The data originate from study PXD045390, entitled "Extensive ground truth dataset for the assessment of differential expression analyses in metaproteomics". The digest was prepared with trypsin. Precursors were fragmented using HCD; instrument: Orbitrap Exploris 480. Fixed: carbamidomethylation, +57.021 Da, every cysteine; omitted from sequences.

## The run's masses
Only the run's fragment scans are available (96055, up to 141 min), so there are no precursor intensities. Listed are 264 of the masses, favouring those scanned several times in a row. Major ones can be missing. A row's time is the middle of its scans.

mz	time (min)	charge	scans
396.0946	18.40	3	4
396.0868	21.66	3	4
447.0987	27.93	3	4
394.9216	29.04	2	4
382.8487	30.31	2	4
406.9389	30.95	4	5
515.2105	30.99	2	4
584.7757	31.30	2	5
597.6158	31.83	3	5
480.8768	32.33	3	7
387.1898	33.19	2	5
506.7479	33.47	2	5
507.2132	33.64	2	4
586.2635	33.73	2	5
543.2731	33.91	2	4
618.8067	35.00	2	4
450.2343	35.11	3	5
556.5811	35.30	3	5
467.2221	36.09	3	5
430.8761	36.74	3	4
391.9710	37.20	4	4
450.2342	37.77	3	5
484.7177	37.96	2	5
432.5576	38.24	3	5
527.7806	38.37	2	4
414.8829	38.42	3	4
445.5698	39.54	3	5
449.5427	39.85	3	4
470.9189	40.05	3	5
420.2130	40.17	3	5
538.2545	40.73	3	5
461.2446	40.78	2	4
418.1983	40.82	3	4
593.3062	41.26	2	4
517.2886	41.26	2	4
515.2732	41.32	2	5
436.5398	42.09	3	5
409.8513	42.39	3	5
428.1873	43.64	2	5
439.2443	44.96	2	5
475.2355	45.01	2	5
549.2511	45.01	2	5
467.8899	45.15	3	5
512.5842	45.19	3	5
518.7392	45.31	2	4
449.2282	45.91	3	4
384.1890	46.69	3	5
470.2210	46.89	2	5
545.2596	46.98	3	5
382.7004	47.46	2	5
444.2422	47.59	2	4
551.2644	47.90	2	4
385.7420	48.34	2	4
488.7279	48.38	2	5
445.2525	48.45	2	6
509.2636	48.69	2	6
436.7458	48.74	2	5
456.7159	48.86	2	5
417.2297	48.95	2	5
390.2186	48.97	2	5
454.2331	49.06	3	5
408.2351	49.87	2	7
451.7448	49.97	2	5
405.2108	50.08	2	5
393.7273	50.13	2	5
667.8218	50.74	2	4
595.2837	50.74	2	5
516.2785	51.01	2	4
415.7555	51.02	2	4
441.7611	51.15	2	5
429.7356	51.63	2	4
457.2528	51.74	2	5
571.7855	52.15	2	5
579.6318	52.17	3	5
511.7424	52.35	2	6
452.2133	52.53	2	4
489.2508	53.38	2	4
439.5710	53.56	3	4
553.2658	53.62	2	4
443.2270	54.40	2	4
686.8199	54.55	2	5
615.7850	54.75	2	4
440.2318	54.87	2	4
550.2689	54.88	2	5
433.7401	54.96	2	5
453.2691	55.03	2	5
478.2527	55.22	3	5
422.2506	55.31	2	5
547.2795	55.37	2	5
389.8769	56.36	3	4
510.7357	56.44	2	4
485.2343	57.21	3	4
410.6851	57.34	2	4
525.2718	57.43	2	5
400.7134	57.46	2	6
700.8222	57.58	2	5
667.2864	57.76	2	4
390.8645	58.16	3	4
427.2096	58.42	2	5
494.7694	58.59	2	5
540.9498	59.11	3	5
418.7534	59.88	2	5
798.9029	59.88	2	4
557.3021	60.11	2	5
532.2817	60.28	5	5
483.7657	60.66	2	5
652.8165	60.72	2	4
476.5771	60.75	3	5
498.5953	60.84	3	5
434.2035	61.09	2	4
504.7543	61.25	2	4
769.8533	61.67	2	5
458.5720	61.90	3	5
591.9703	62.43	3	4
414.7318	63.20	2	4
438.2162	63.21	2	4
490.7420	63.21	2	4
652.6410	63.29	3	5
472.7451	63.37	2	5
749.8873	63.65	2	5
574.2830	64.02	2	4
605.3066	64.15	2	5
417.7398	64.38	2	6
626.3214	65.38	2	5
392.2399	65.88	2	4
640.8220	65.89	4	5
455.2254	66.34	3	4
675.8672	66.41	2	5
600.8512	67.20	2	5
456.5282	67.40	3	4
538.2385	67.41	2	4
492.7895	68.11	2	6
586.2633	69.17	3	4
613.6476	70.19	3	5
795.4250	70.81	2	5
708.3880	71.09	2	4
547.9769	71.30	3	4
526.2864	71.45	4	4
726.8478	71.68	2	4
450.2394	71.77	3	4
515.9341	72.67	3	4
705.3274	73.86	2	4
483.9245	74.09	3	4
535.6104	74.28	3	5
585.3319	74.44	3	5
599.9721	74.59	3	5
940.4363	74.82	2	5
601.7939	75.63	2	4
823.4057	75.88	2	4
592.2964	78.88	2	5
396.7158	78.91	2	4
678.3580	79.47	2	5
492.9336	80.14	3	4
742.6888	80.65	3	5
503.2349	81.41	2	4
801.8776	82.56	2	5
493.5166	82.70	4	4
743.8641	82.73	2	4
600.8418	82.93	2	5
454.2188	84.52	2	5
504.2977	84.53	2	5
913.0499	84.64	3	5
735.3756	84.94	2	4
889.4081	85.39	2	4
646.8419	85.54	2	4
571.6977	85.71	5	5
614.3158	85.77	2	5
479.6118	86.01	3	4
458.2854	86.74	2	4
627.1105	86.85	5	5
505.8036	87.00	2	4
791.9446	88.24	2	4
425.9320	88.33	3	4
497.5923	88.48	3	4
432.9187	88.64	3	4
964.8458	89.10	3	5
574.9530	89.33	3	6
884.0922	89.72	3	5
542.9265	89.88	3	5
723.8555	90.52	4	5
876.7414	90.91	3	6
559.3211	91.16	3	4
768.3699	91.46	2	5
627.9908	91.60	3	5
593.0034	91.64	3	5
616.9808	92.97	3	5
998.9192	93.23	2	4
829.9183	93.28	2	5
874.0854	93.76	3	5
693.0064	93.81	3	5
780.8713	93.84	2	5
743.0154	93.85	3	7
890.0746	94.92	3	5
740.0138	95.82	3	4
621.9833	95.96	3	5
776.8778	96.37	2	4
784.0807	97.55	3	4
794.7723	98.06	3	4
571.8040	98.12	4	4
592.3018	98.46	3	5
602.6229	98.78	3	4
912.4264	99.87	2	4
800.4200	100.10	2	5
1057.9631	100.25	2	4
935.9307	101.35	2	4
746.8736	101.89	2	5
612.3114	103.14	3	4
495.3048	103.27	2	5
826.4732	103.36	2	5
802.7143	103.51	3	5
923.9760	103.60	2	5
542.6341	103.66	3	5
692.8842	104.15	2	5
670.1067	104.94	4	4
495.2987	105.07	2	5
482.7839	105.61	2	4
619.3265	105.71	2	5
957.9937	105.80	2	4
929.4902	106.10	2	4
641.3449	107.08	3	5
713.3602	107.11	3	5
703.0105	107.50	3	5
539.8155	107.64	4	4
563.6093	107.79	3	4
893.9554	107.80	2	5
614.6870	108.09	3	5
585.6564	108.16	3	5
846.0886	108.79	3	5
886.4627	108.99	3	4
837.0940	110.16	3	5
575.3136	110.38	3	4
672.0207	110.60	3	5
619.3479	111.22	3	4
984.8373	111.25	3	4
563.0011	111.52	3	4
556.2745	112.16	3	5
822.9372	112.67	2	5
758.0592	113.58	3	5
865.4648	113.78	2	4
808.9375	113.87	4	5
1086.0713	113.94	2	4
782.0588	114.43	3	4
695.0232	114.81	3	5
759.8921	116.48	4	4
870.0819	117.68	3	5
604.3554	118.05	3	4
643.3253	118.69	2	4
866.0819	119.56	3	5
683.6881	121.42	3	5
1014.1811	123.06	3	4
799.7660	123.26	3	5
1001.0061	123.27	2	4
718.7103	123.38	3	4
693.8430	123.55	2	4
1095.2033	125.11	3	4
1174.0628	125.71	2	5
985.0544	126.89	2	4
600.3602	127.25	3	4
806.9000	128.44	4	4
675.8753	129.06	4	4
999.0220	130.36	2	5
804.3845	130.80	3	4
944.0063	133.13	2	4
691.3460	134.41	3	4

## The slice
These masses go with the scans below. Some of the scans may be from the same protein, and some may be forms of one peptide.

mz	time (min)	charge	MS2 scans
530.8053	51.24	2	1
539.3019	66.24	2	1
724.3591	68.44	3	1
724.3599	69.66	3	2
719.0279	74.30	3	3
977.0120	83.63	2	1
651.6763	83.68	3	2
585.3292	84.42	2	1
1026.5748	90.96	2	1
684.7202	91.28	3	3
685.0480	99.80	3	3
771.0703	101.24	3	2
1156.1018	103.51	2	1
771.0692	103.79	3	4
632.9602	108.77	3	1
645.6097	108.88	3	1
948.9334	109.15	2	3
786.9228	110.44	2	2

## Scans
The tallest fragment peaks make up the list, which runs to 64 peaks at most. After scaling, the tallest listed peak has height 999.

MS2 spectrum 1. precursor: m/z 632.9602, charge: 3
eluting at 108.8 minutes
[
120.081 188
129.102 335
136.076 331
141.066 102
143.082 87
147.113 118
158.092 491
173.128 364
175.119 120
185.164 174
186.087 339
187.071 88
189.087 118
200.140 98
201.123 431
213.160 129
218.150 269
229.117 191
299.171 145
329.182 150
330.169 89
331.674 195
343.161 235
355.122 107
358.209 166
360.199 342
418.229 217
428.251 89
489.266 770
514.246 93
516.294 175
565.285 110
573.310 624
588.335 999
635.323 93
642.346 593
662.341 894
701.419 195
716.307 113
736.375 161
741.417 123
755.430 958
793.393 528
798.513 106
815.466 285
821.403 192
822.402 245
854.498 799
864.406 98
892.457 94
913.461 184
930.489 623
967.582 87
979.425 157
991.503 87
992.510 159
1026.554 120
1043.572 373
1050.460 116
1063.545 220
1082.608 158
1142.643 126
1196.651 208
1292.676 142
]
Likeliest peptide: STSELSEIADSDPGFWR
Est. probability: 0.90
Peak assignments: 120.081 is Imm-F, 158.092 is y1-NH3, 175.119 is y1, 189.087 is b2, 331.674 is y5 2+, 565.285 is y4, 662.341 is y5, 716.307 is b7-H2O, 864.406 is y7, 979.425 is y8, 1050.460 is y9
Another precursor seems to contribute: IKADDVIVIDNLVAAEAK [z=3] - 147.113 is y1, 218.150 is y2, 418.229 is y4, 428.251 is b4, 489.266 is y5, 588.335 is y6, 642.346 is b6, 701.419 is y7, 755.430 is b7, 815.466 is y8, 854.498 is b8, 930.489 is y9, 967.582 is b9, 1043.572 is y10, 1082.608 is b10, 1142.643 is y11, 1196.651 is b11

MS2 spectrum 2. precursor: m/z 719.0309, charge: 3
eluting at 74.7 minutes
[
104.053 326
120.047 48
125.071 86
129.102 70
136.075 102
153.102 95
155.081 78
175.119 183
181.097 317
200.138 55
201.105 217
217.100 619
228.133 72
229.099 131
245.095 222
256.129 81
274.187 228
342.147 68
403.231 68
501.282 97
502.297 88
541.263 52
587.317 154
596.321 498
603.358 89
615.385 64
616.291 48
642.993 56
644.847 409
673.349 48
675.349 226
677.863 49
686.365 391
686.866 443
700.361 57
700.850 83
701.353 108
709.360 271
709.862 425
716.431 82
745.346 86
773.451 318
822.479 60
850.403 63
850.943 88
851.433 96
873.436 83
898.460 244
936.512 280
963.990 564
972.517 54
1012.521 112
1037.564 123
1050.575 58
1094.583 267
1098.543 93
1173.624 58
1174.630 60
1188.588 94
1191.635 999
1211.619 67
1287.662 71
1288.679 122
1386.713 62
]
Likeliest peptide: MPPESAGVVVSEVKEDSPAAR
Est. probability: 0.99
Peak assignments: 104.053 is Imm-M, 175.119 is y1, 201.105 is a2, 228.133 is int. AGV, 229.099 is b2, 256.129 is int. SPA, 501.282 is y5, 541.263 is int. PESAGV, 642.993 is y19 3+, 675.349 is y20 3+, 745.346 is y7, 850.403 is b9-H2O, 850.943 is y17 2+, 873.436 is y8, 963.990 is y19 2+, 972.517 is y9, 1012.521 is y20 2+, 1188.588 is y11, 1287.662 is y12, 1386.713 is y13
Another precursor seems to contribute: M(ox)PPGTYGTIVEVR [z=2] - 245.095 is b2, 274.187 is y2, 342.147 is b3, 403.231 is y3, 502.297 is y4, 615.385 is y5, 716.431 is y6, 773.451 is y7, 936.512 is y8, 1037.564 is y9, 1094.583 is y10, 1191.635 is y11, 1288.679 is y12

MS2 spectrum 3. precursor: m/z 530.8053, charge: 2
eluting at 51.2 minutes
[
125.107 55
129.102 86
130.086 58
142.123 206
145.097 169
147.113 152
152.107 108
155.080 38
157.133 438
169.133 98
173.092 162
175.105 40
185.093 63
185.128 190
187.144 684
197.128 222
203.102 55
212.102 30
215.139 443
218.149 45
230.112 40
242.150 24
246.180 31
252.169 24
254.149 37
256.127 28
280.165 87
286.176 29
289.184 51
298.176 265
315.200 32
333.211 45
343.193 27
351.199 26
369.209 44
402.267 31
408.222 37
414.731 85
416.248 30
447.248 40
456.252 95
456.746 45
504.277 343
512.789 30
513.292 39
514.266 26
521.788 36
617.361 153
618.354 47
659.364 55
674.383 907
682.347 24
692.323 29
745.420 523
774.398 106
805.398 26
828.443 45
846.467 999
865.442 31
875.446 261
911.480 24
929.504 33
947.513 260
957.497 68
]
Likeliest peptide: LTTAGLGNSVK
Est. probability: 0.99
Peak assignments: 129.102 is y1-H2O, 130.086 is y1-NH3, 145.097 is int. TA-CO, 147.113 is y1, 155.080 is int. TA-H2O, 173.092 is int. TA, 185.093 is int. TT-H2O, 187.144 is a2, 197.128 is b2-H2O, 203.102 is int. TT, 212.102 is int. TAG-H2O, 215.139 is b2, 230.112 is int. TAG, 242.150 is int. AGL, 246.180 is y2, 298.176 is b3-H2O, 315.200 is y3-H2O, 333.211 is y3, 369.209 is b4-H2O, 414.731 is y9-H2O 2+, 504.277 is y5, 617.361 is y6, 674.383 is y7, 745.420 is y8, 846.467 is y9, 929.504 is y10-H2O, 947.513 is y10

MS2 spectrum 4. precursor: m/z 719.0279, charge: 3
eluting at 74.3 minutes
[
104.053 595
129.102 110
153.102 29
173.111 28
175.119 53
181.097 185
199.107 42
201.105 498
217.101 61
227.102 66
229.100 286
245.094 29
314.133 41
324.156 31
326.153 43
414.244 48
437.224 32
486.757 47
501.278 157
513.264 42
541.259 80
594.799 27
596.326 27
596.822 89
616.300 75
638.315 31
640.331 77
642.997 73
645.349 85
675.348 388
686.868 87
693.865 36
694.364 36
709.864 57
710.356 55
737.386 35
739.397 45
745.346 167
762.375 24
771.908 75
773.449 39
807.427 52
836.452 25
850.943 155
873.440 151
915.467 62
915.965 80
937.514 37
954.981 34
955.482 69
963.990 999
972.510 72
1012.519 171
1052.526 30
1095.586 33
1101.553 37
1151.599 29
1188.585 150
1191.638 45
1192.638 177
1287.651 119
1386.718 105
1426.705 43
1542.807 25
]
The same precursor as scan 2 and at about the same time. The peaks in common include that scan's y11, y12, y13, y17 2+, y19 2+, y19 3+, y20 2+ and y20 3+.
Likeliest peptide: MPPESAGVVVSEVKEDSPAAR
Est. probability: 0.99
Peak assignments: 104.053 is Imm-M, 175.119 is y1, 199.107 is int. PE-CO, 201.105 is a2, 227.102 is int. PE, 229.100 is b2, 314.133 is int. PES, 324.156 is int. PPE, 326.153 is b3, 414.244 is y4, 437.224 is y8 2+, 486.757 is y9 2+, 501.278 is y5, 541.259 is int. PESAGV, 594.799 is y11 2+, 616.300 is y6, 642.997 is y19 3+, 675.348 is y20 3+, 693.865 is y13 2+, 694.364 is y13 2+ iso1, 745.346 is y7, 771.908 is y15 2+, 807.427 is y16 2+, 850.943 is y17 2+, 873.440 is y8, 915.467 is y18 2+, 915.965 is y18 2+ iso1, 954.981 is y19-H2O 2+, 955.482 is y19-H2O 2+ iso1, 963.990 is y19 2+, 972.510 is y9, 1012.519 is y20 2+, 1101.553 is y10, 1188.585 is y11, 1287.651 is y12, 1386.718 is y13, 1542.807 is y15

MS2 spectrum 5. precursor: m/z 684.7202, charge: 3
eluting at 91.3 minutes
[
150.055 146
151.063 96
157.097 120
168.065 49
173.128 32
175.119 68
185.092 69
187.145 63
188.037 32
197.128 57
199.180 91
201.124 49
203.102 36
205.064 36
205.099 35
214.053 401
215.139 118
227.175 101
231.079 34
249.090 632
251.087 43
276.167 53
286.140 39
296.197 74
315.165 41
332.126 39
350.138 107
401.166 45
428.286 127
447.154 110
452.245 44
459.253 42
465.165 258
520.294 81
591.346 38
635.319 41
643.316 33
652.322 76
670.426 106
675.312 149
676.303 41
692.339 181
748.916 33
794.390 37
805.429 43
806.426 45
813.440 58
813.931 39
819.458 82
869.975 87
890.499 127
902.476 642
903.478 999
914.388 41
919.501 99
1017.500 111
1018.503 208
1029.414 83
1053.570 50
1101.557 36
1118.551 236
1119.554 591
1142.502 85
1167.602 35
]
Likeliest peptide: LTVIENGREEQLPLTLAR
Est. probability: 0.90
Peak assignments: 175.119 is y1, 187.145 is a2, 197.128 is b2-H2O, 215.139 is b2, 296.197 is b3-H2O, 635.319 is b11 2+, 670.426 is y6, 748.916 is y13 2+, 813.440 is y14 2+, 869.975 is y15 2+, 919.501 is y16 2+
Another precursor seems to contribute: TM(ox)TDPLGDMLTR [z=2] - 249.090 is b2, 276.167 is y2, 350.138 is b3, 465.165 is b4, 520.294 is y4, 692.339 is y6, 902.476 is y8, 1017.500 is y9, 1118.551 is y10

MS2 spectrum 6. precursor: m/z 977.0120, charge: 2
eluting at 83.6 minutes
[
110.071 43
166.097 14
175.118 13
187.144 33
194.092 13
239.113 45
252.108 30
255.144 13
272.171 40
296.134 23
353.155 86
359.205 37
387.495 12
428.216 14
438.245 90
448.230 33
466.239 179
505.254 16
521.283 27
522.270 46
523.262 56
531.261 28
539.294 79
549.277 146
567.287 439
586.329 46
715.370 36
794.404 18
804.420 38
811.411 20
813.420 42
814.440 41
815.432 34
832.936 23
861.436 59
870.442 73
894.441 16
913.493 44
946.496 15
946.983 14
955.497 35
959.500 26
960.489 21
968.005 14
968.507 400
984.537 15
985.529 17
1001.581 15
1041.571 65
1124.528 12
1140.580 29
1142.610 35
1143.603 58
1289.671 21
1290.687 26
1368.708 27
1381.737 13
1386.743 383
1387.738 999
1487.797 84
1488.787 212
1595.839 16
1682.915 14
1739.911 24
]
Likeliest peptide: TIGGHTPFTGAVVENLSPR
Est. probability: 0.99
Peak assignments: 110.071 is Imm-H, 175.118 is y1, 187.144 is a2, 239.113 is int. HT, 252.108 is int. GGH, 255.144 is y2-NH3, 272.171 is y2, 296.134 is int. GHT, 353.155 is int. GGHT, 359.205 is y3, 438.245 is a5, 448.230 is b5-H2O, 466.239 is b5, 521.283 is y10 2+, 539.294 is a6, 549.277 is b6-H2O, 567.287 is b6, 586.329 is y5, 715.370 is y6, 804.420 is y15-NH3 2+, 811.411 is b8, 814.440 is y7, 832.936 is y16-NH3 2+, 861.436 is y17-NH3 2+, 894.441 is b9-H2O, 913.493 is y8, 968.005 is precursor-H2O 2+, 968.507 is precursor-NH3 2+, 984.537 is y9, 1041.571 is y10, 1142.610 is y11, 1289.671 is y12, 1368.708 is y13-H2O, 1386.743 is y13, 1487.797 is y14

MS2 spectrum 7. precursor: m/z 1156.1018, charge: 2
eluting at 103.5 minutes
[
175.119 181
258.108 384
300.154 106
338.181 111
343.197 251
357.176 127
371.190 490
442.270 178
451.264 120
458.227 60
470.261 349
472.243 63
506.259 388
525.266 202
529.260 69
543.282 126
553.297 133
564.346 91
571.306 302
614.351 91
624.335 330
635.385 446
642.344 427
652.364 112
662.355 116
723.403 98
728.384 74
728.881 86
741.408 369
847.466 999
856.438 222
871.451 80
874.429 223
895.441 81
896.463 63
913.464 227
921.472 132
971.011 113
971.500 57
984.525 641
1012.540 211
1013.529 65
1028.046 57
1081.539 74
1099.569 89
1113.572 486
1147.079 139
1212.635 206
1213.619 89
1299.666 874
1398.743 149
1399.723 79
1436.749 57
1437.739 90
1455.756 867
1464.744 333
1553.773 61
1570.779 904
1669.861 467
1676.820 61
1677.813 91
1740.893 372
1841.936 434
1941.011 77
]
Likeliest peptide: AGEIVTAVDGVSVEHPDALLYR
Est. probability: 0.99
Peak assignments: 175.119 is y1, 258.108 is b3, 300.154 is int. GEI, 338.181 is y2, 343.197 is a4, 371.190 is b4, 451.264 is y3, 470.261 is b5, 553.297 is b6-H2O, 564.346 is y4, 571.306 is b6, 614.351 is a7, 624.335 is b7-H2O, 635.385 is y5, 642.344 is b7, 723.403 is b8-H2O, 728.384 is y13 2+, 728.881 is y13 2+ iso1, 741.408 is b8, 847.466 is y7, 856.438 is b9, 874.429 is b18 2+, 895.441 is b10-H2O, 913.464 is b10, 921.472 is y17 2+, 971.011 is y18 2+, 984.525 is y8, 1012.540 is b11, 1081.539 is b12-H2O, 1099.569 is b12, 1113.572 is y9, 1147.079 is precursor-H2O 2+, 1212.635 is y10, 1299.666 is y11, 1398.743 is y12, 1437.739 is y13-H2O, 1455.756 is y13, 1464.744 is b15, 1553.773 is y14-NH3, 1570.779 is y14, 1669.861 is y15, 1676.820 is b17, 1677.813 is b17 iso1, 1740.893 is y16, 1841.936 is y17, 1941.011 is y18

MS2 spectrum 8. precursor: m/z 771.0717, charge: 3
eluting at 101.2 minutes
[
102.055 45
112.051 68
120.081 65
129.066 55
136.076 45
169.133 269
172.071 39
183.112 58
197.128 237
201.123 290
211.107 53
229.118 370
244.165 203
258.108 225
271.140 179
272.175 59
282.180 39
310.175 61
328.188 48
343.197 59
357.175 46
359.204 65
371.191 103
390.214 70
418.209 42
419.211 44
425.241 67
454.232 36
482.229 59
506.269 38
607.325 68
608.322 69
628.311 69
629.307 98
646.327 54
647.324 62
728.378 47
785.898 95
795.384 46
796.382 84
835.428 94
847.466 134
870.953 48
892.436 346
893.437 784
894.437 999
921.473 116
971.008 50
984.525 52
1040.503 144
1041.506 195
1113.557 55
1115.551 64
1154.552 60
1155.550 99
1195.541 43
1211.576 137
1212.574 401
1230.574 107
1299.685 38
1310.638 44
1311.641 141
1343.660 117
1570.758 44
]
Same neutral mass as scan 7, at another charge, but 2 min earlier. Shared peaks include scan 7's y7, y8, y9, y11, y13 2+, y14, y17 2+ and y18 2+.
Likeliest peptide: AGEIVTAVDGVSVEHPDALLYR
Est. probability: 0.90
Peak assignments: 102.055 is Imm-E, 129.066 is b2, 136.076 is Imm-Y, 258.108 is b3, 343.197 is a4, 371.191 is b4, 728.378 is y13 2+, 785.898 is y14 2+, 835.428 is y15 2+, 847.466 is y7, 870.953 is y16 2+, 921.473 is y17 2+, 971.008 is y18 2+, 984.525 is y8, 1113.557 is y9, 1299.685 is y11, 1570.758 is y14

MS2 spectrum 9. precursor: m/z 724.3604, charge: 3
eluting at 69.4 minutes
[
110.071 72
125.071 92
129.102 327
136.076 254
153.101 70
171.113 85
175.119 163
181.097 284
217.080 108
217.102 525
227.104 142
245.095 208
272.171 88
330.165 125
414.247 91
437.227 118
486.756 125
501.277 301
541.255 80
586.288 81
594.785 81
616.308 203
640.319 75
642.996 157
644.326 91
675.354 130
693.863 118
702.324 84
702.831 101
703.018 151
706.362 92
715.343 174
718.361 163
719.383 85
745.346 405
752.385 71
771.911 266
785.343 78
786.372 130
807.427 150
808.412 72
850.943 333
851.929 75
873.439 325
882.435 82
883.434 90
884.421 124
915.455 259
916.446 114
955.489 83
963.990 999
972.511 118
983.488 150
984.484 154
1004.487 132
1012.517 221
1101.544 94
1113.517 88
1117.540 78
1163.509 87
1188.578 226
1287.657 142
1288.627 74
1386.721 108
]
Against scan 2, the neutral mass is about 15.99 Da heavier. The peaks in common include that scan's y9, y11, y12, y13, y17 2+, y19 2+, y19 3+ and y20 2+. Shifted by that mass: that scan's b2 to 245.095.
Likeliest peptide: M(ox)PPESAGVVVSEVKEDSPAAR
Est. probability: 0.99
Peak assignments: 175.119 is y1, 181.097 is b2-CH4SO, 217.080 is int. ES, 217.102 is a2, 227.104 is int. PE, 245.095 is b2, 414.247 is y4, 437.227 is y8 2+, 486.756 is y9 2+, 501.277 is y5, 586.288 is y11-NH3 2+, 616.308 is y6, 642.996 is y19 3+, 644.326 is y12 2+, 693.863 is y13 2+, 718.361 is precursor-H2O 3+, 745.346 is y7, 771.911 is y15 2+, 785.343 is b8, 807.427 is y16 2+, 850.943 is y17 2+, 873.439 is y8, 884.421 is b9, 915.455 is y18 2+, 955.489 is y9-NH3, 963.990 is y19 2+, 972.511 is y9, 983.488 is b10, 984.484 is b10 iso1, 1012.517 is y20 2+, 1101.544 is y10, 1188.578 is y11, 1287.657 is y12, 1386.721 is y13

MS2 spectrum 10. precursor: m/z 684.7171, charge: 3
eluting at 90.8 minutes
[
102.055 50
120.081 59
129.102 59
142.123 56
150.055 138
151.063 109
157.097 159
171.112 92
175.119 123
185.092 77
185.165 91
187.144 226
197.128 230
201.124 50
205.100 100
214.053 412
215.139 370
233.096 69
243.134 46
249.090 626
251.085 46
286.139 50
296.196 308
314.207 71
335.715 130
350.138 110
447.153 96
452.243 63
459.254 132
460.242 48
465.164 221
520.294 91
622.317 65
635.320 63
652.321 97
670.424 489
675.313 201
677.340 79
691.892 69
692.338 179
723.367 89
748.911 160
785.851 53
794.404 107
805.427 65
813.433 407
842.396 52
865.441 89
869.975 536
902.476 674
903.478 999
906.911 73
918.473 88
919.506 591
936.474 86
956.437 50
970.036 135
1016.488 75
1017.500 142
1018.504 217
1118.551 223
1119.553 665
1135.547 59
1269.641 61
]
The same precursor as scan 5 and at about the same time. Shared peaks include that scan's b2, b11 2+, y1, y6, y13 2+, y14 2+, y15 2+ and y16 2+.
Likeliest peptide: LTVIENGREEQLPLTLAR
Est. probability: 0.99
Peak assignments: 102.055 is Imm-E, 175.119 is y1, 187.144 is a2, 197.128 is b2-H2O, 215.139 is b2, 296.196 is b3-H2O, 314.207 is b3, 335.715 is y6 2+, 635.320 is b11 2+, 670.424 is y6, 691.892 is y12 2+, 748.911 is y13 2+, 813.433 is y14 2+, 869.975 is y15 2+, 919.506 is y16 2+, 970.036 is y17 2+, 1269.641 is b11
Another precursor seems to contribute: TM(ox)TDPLGDMLTR [z=2] - 249.090 is b2, 350.138 is b3, 465.164 is b4, 520.294 is y4, 692.338 is y6, 805.427 is y7, 902.476 is y8, 1017.500 is y9, 1118.551 is y10

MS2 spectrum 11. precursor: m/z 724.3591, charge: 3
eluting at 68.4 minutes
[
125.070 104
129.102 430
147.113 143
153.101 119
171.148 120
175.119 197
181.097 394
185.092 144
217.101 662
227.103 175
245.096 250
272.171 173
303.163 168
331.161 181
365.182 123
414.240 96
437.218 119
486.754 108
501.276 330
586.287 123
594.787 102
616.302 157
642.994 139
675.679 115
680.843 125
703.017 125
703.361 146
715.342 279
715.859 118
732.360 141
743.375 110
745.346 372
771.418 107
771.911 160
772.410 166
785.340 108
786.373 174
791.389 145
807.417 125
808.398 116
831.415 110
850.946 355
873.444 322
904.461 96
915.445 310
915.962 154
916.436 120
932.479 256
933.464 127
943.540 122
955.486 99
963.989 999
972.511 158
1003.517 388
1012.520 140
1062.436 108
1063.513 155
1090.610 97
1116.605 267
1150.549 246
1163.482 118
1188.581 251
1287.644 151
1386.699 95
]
Same precursor as scan 9. Recurring here: that scan's y12, y13, y15 2+, y16 2+, y17 2+, y19 2+, y19 3+ and y20 2+.
Likeliest peptide: M(ox)PPESAGVVVSEVKEDSPAAR
Est. probability: 0.99
Peak assignments: 175.119 is y1, 181.097 is b2-CH4SO, 185.092 is int. SP, 217.101 is a2, 227.103 is int. PE, 245.096 is b2, 414.240 is y4, 437.218 is y8 2+, 486.754 is y9 2+, 501.276 is y5, 586.287 is y11-NH3 2+, 594.787 is y11 2+, 616.302 is y6, 642.994 is y19 3+, 745.346 is y7, 771.911 is y15 2+, 772.410 is y15 2+ iso1, 785.340 is b8, 807.417 is y16 2+, 850.946 is y17 2+, 873.444 is y8, 955.486 is y9-NH3, 963.989 is y19 2+, 972.511 is y9, 1003.517 is y20-H2O 2+, 1012.520 is y20 2+, 1188.581 is y11, 1287.644 is y12, 1386.699 is y13

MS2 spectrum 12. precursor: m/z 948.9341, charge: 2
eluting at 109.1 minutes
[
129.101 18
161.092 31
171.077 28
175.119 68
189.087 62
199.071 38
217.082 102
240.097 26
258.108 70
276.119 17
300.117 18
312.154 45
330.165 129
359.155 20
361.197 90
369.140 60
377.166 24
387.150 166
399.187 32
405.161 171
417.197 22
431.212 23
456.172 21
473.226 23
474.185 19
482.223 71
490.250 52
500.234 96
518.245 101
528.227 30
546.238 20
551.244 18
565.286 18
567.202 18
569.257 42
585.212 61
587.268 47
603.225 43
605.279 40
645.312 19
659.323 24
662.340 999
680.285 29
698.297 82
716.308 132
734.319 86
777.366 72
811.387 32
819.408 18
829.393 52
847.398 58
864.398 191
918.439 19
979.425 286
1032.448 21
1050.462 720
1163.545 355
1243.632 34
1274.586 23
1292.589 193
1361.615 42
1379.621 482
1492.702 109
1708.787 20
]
Same neutral mass as scan 1, in a different charge state and at about the same time. The peaks in common include that scan's b2, y1, y4, y5, y7, y8 and y9.
Likeliest peptide: STSELSEIADSDPGFWR
Est. probability: 0.99
Peak assignments: 161.092 is a2, 171.077 is b2-H2O, 175.119 is y1, 189.087 is b2, 199.071 is int. SE-H2O, 217.082 is int. SE, 258.108 is b3-H2O, 276.119 is b3, 300.117 is int. SDP, 312.154 is int. SEL-H2O, 330.165 is int. SEL, 361.197 is y2, 377.166 is a4, 387.150 is b4-H2O, 405.161 is b4, 417.197 is int. SELS, 431.212 is int. TSEL, 490.250 is a5, 500.234 is b5-H2O, 518.245 is b5, 565.286 is y4, 587.268 is b6-H2O, 605.279 is b6, 645.312 is y5-NH3, 662.340 is y5, 716.308 is b7-H2O, 734.319 is b7, 777.366 is y6, 819.408 is a8, 829.393 is b8-H2O, 847.398 is b8, 864.398 is y7, 918.439 is b9, 979.425 is y8, 1032.448 is y9-H2O, 1050.462 is y9, 1163.545 is y10, 1274.586 is y11-H2O, 1292.589 is y11, 1361.615 is y12-H2O, 1379.621 is y12, 1492.702 is y13, 1708.787 is y15

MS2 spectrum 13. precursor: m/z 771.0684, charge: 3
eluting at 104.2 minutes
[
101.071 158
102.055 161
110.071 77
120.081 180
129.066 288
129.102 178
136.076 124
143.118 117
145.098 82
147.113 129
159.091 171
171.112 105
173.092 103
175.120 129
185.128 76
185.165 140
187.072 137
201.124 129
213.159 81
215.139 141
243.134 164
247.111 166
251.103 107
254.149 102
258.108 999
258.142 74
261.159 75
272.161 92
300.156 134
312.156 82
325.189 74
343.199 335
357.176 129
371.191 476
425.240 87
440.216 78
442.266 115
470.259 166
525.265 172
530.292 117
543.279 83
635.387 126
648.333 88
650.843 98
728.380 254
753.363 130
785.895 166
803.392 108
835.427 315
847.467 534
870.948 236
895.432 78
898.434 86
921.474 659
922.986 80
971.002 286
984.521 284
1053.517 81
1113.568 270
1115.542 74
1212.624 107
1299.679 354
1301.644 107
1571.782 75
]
Same neutral mass as scan 7, at another charge. Shared peaks include that scan's y7, y8, y9, y10, y11, y13 2+, y17 2+ and y18 2+.
Likeliest peptide: AGEIVTAVDGVSVEHPDALLYR
Est. probability: 0.99
Peak assignments: 101.071 is a2, 102.055 is Imm-E, 110.071 is Imm-H, 129.066 is b2, 136.076 is Imm-Y, 143.118 is int. AV-CO, 145.098 is int. TA-CO, 171.112 is int. AV, 173.092 is int. TA, 175.120 is y1, 185.128 is int. AL, 185.165 is int. IV-CO, 187.072 is int. GE, 201.124 is int. VT, 213.159 is int. IV, 215.139 is int. EI-CO, 243.134 is int. EI, 254.149 is int. VTA-H2O, 258.108 is b3, 272.161 is int. VTA, 300.156 is int. GEI, 343.199 is a4, 371.191 is b4, 442.266 is a5, 470.259 is b5, 635.387 is y5, 728.380 is y13 2+, 785.895 is y14 2+, 835.427 is y15 2+, 847.467 is y7, 870.948 is y16 2+, 921.474 is y17 2+, 971.002 is y18 2+, 984.521 is y8, 1113.568 is y9, 1212.624 is y10, 1299.679 is y11

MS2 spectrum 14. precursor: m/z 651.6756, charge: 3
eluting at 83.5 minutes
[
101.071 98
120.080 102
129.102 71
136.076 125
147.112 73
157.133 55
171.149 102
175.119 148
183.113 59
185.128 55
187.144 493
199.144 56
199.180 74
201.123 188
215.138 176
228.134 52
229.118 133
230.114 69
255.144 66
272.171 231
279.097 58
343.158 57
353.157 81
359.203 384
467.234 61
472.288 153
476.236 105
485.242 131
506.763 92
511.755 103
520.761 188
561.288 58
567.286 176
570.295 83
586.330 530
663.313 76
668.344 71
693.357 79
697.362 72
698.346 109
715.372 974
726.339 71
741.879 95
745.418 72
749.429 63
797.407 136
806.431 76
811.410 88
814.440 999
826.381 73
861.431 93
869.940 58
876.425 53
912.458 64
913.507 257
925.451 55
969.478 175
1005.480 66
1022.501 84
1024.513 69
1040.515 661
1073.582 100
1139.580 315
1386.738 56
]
Same neutral mass as scan 6, at another charge and at about the same time. Shared peaks include that scan's y1, y2, y3, y5, y6, y7, y8 and y13.
Likeliest peptide: TIGGHTPFTGAVVENLSPR
Est. probability: 0.99
Peak assignments: 120.080 is Imm-F, 171.149 is int. VV-CO, 175.119 is y1, 183.113 is int. LS-H2O, 187.144 is a2, 199.144 is int. VV, 201.123 is int. LS, 215.138 is b2, 228.134 is y4-NH3 2+, 229.118 is int. VE, 230.114 is int. TGA, 255.144 is y2-NH3, 272.171 is y2, 343.158 is int. VEN, 353.157 is int. GGHT, 359.203 is y3, 472.288 is y4, 476.236 is b10-H2O 2+, 485.242 is b10 2+, 511.755 is b11-H2O 2+, 520.761 is b11 2+, 561.288 is b12-H2O 2+, 567.286 is b6, 570.295 is b12 2+, 586.330 is y5, 697.362 is y6-H2O, 698.346 is y6-NH3, 715.372 is y6, 797.407 is y7-NH3, 811.410 is b8, 814.440 is y7, 861.431 is y17-NH3 2+, 869.940 is y17 2+, 912.458 is b9, 913.507 is y8, 969.478 is b10, 1022.501 is b11-H2O, 1040.515 is b11, 1139.580 is b12, 1386.738 is y13

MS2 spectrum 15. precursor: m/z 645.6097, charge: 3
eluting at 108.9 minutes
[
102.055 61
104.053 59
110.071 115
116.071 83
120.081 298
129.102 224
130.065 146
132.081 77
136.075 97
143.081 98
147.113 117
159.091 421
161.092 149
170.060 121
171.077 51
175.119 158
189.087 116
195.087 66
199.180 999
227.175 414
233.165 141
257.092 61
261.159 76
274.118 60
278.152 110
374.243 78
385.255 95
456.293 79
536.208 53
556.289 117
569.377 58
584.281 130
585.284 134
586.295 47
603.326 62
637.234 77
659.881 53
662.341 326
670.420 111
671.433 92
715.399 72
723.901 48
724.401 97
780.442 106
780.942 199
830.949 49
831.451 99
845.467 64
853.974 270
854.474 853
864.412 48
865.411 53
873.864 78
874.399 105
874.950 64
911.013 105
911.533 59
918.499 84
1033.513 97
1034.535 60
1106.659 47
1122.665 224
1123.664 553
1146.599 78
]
Likeliest peptide: STSELSEIADSDPGFWR + a potassium ion in place of a proton (+37.956 Da) (site open)
Est. probability: 0.40
Peak assignments: 102.055 is Imm-E, 120.081 is Imm-F, 159.091 is Imm-W, 161.092 is a2, 171.077 is b2-H2O, 175.119 is y1, 189.087 is b2, 662.341 is y5, 873.864 is y15 2+

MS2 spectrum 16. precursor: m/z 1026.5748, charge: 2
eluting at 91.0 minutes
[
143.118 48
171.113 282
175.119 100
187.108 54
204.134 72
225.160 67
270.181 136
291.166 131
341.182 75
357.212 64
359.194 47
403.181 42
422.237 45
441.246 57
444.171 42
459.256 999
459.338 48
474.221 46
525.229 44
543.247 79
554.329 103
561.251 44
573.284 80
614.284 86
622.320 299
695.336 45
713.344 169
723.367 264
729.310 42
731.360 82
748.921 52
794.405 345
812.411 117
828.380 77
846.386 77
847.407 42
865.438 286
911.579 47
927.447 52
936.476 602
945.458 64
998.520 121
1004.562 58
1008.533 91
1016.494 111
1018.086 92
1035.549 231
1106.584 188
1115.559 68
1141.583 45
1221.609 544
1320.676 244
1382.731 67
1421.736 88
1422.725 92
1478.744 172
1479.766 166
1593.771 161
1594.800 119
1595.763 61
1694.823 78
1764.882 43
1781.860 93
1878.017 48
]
Likeliest peptide: LTVIENGREEQLPLTLAR
Est. probability: 0.90
Peak assignments: 175.119 is y1, 748.921 is y13 2+, 911.579 is y8, 1141.583 is b10, 1382.731 is b12, 1479.766 is b13, 1878.017 is b17
Another precursor seems to contribute: VAVSTDGTVDAVAAATYPASGK [z=2] - 171.113 is b2, 204.134 is y2, 270.181 is b3, 291.166 is y3, 357.212 is b4, 459.256 is y5, 573.284 is b6, 622.320 is y6, 723.367 is y7, 731.360 is b8, 794.405 is y8, 865.438 is y9, 936.476 is y10, 945.458 is b10, 1016.494 is b11, 1035.549 is y11, 1106.584 is y12, 1115.559 is b12, 1221.609 is y13, 1320.676 is y14, 1421.736 is y15, 1478.744 is y16, 1593.771 is y17, 1694.823 is y18, 1781.860 is y19

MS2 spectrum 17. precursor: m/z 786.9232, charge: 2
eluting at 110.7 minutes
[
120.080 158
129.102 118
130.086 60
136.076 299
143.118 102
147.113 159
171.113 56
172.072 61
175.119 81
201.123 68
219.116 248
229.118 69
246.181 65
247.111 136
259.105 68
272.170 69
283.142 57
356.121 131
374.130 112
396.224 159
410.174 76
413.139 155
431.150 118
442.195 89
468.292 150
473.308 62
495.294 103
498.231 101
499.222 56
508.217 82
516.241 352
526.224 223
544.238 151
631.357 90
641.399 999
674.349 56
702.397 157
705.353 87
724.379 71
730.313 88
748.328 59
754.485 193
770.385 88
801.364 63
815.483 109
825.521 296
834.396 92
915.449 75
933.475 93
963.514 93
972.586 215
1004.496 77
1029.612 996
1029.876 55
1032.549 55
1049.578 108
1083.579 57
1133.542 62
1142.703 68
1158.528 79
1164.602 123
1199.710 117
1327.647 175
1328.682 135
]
Likeliest peptide: GGGSN(deam)GIGFAIPANLVK
Est. probability: 0.99
Peak assignments: 120.080 is Imm-F, 129.102 is y1-H2O, 130.086 is y1-NH3, 143.118 is int. GI-CO, 147.113 is y1, 171.113 is int. GI, 172.072 is b3, 246.181 is y2, 259.105 is b4, 283.142 is int. PAN, 356.121 is b5-H2O, 374.130 is b5, 396.224 is int. IPAN, 413.139 is b6-H2O, 431.150 is b6, 473.308 is y4, 495.294 is int. PANLV, 516.241 is a7, 526.224 is b7-H2O, 544.238 is b7, 641.399 is y6, 730.313 is b9-H2O, 748.328 is b9, 754.485 is y7, 825.521 is y8, 972.586 is y9, 1029.612 is y10, 1142.703 is y11, 1199.710 is y12

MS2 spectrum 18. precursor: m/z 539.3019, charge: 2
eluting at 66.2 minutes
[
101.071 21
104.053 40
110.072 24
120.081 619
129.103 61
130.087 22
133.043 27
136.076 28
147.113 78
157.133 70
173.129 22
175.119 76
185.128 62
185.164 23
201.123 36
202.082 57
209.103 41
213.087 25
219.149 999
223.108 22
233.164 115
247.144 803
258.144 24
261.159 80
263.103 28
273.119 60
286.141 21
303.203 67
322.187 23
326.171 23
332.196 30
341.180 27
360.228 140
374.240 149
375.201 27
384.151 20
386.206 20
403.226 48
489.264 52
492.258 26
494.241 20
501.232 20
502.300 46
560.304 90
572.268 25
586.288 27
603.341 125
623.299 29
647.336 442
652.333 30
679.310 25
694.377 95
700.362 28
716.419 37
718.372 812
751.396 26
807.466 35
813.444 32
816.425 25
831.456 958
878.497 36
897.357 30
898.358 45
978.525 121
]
Likeliest peptide: VFLASADAGVK
Est. probability: 0.99
Peak assignments: 120.081 is Imm-F, 129.103 is y1-H2O, 130.087 is y1-NH3, 147.113 is y1, 157.133 is int. LA-CO, 185.128 is int. LA, 219.149 is a2, 233.164 is int. FL-CO, 247.144 is b2, 261.159 is int. FL, 303.203 is y3, 332.196 is int. FLA, 360.228 is b3, 374.240 is y4, 489.264 is y5, 560.304 is y6, 647.336 is y7, 700.362 is y8-H2O, 718.372 is y8, 813.444 is y9-H2O, 831.456 is y9, 978.525 is y10
Another precursor seems to contribute: SNAIFLSEAK [z=2] - 202.082 is b2, 273.119 is b3, 386.206 is b4, 694.377 is y6, 807.466 is y7, 878.497 is y8

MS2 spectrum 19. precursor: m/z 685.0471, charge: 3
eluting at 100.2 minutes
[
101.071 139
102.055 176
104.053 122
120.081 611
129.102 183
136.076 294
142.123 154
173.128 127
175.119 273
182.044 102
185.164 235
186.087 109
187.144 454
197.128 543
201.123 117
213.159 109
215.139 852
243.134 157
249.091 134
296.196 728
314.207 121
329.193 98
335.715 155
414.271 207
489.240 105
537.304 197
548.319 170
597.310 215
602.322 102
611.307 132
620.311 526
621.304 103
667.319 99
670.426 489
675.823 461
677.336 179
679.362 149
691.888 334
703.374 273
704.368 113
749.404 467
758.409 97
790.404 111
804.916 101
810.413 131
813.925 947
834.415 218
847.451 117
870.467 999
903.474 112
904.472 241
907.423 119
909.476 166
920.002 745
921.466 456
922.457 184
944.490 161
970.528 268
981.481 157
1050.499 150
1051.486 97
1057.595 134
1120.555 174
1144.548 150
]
Against scan 5, this peptide measures about 0.98 Da heavier. Shared peaks include that scan's b2, y1 and y6. Moved by the same mass, divided by the ion's charge: that scan's y13 2+ to 749.404, y14 2+ to 813.925, y15 2+ to 870.467, y16 2+ to 920.002.
Likeliest peptide: LTVIEN(deam)GREEQLPLTLAR
Est. probability: 0.90
Peak assignments: 101.071 is Imm-Q, 102.055 is Imm-E, 173.128 is int. TV-CO, 175.119 is y1, 185.164 is int. VI-CO, 187.144 is a2, 197.128 is b2-H2O, 201.123 is int. TV, 213.159 is int. VI, 215.139 is b2, 243.134 is int. IE, 296.196 is b3-H2O, 314.207 is b3, 335.715 is y6 2+, 670.426 is y6, 679.362 is precursor-NH3 3+, 691.888 is y12 2+, 749.404 is y13 2+, 804.916 is y14-H2O 2+, 813.925 is y14 2+, 870.467 is y15 2+, 920.002 is y16 2+, 970.528 is y17 2+

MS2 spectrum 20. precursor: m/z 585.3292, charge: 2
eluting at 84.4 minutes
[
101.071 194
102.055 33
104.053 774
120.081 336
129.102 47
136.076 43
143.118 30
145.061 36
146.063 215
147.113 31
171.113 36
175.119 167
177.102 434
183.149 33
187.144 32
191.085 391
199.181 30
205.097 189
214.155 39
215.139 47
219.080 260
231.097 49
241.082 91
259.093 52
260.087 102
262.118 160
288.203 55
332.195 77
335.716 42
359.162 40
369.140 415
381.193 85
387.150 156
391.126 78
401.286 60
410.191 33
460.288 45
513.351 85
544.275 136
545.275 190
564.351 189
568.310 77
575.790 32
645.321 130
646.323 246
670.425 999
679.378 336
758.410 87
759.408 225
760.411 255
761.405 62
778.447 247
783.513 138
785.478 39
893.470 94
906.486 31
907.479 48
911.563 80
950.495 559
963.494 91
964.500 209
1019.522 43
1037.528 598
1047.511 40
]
Against scan 10, this peptide measures about 882.49 Da lighter. Shared peaks include that scan's y1, y6 and y6 2+. Moved by the same mass: that scan's b11 to 387.150 (b3 here).
Likeliest peptide: EEQLPLTLAR
Est. probability: 0.99
Peak assignments: 101.071 is Imm-Q, 102.055 is a1, 175.119 is y1, 231.097 is a2, 241.082 is b2-H2O, 259.093 is b2, 335.716 is y6 2+, 369.140 is b3-H2O, 387.150 is b3, 460.288 is y4, 670.425 is y6, 783.513 is y7, 906.486 is b8-H2O, 907.479 is b8-NH3, 911.563 is y8
Another precursor seems to contribute: GFGFITPDGGAK [z=2] - 147.113 is y1, 205.097 is b2, 262.118 is b3, 332.195 is y4, 544.275 is y6, 645.321 is y7

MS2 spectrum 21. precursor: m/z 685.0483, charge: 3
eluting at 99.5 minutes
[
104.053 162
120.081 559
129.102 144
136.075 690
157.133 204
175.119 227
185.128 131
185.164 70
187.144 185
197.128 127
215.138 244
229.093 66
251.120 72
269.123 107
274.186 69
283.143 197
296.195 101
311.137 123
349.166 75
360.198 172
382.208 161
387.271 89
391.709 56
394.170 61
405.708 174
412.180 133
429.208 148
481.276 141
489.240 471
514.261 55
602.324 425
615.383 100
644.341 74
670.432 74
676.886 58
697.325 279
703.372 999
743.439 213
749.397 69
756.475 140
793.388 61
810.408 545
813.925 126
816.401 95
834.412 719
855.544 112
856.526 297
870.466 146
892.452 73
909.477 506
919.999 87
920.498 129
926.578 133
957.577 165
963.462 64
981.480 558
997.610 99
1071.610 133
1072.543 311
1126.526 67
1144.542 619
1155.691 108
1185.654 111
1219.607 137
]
Same precursor as scan 19. Shared peaks include that scan's b2, y1, y13 2+, y14 2+, y15 2+ and y16 2+.
Likeliest peptide: LTVIEN(deam)GREEQLPLTLAR
Est. probability: 0.70
Peak assignments: 175.119 is y1, 187.144 is a2, 197.128 is b2-H2O, 215.138 is b2, 296.195 is b3-H2O, 749.397 is y13 2+, 813.925 is y14 2+, 870.466 is y15 2+, 919.999 is y16 2+, 920.498 is y16 2+ iso1

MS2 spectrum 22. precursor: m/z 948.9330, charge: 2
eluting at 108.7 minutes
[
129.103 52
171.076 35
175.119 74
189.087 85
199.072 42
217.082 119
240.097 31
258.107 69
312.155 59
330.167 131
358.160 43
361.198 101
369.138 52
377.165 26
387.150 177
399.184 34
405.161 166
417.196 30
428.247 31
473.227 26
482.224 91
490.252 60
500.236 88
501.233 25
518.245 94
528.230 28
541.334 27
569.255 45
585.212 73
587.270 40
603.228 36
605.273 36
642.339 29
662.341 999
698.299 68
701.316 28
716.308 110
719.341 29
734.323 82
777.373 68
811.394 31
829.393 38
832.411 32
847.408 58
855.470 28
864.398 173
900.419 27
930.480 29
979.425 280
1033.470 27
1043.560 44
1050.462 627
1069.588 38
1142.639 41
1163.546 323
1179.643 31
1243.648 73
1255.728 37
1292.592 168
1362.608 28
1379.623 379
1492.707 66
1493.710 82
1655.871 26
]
Same precursor as scan 12 and at about the same time. The peaks in common include that scan's y6, y7, y8, y9, y10, y11, y12 and y13.
Likeliest peptide: STSELSEIADSDPGFWR
Est. probability: 0.99
Peak assignments: 171.076 is b2-H2O, 175.119 is y1, 189.087 is b2, 199.072 is int. SE-H2O, 217.082 is int. SE, 258.107 is b3-H2O, 312.155 is int. SEL-H2O, 330.167 is int. SEL, 361.198 is y2, 377.165 is a4, 387.150 is b4-H2O, 405.161 is b4, 417.196 is int. SELS, 490.252 is a5, 500.236 is b5-H2O, 518.245 is b5, 587.270 is b6-H2O, 605.273 is b6, 662.341 is y5, 716.308 is b7-H2O, 734.323 is b7, 777.373 is y6, 829.393 is b8-H2O, 847.408 is b8, 864.398 is y7, 979.425 is y8, 1033.470 is b10, 1050.462 is y9, 1163.546 is y10, 1292.592 is y11, 1362.608 is y12-NH3, 1379.623 is y12, 1492.707 is y13, 1493.710 is y13 iso1

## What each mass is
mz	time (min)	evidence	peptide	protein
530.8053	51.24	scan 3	LTTAGLGNSVK	degQ
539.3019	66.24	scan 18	VFLASADAGVK	degQ
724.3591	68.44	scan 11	M(ox)PPESAGVVVSEVKEDSPAAR	degQ
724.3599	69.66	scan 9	M(ox)PPESAGVVVSEVKEDSPAAR	degQ
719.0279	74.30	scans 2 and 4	MPPESAGVVVSEVKEDSPAAR	degQ
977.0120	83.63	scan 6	TIGGHTPFTGAVVENLSPR	degQ
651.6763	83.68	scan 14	TIGGHTPFTGAVVENLSPR	degQ
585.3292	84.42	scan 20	EEQLPLTLAR	degQ
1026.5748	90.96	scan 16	LTVIENGREEQLPLTLAR	degQ
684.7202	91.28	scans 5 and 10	LTVIENGREEQLPLTLAR	degQ
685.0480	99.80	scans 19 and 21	LTVIEN(deam)GREEQLPLTLAR	degQ
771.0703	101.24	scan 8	AGEIVTAVDGVSVEHPDALLYR	degQ
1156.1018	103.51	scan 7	AGEIVTAVDGVSVEHPDALLYR	degQ
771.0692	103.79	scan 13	AGEIVTAVDGVSVEHPDALLYR	degQ
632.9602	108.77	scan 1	STSELSEIADSDPGFWR	degQ
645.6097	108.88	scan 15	STSELSEIADSDPGFWR and a potassium ion in place of a proton (+37.956 Da), position not fixed by the fragments (only a guess)	degQ, if the peptide is right
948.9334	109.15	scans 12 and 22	STSELSEIADSDPGFWR	degQ
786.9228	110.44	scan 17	GGGSN(deam)GIGFAIPANLVK	degQ

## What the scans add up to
- Scans 1, 2, 3, 4, 5, 6, 7, 8, 9, 10, 11, 12, 13, 14, 16, 17, 18, 19, 20 and 22: 9 peptides of Protease DegQ (degQ, Q1MIA9, Rhizobium johnstonii). These scans cover residues 236-263, 311-361, 372-390, 397-417 and 436-452 of its 467 residues. Scans 15 and 21 may belong here too.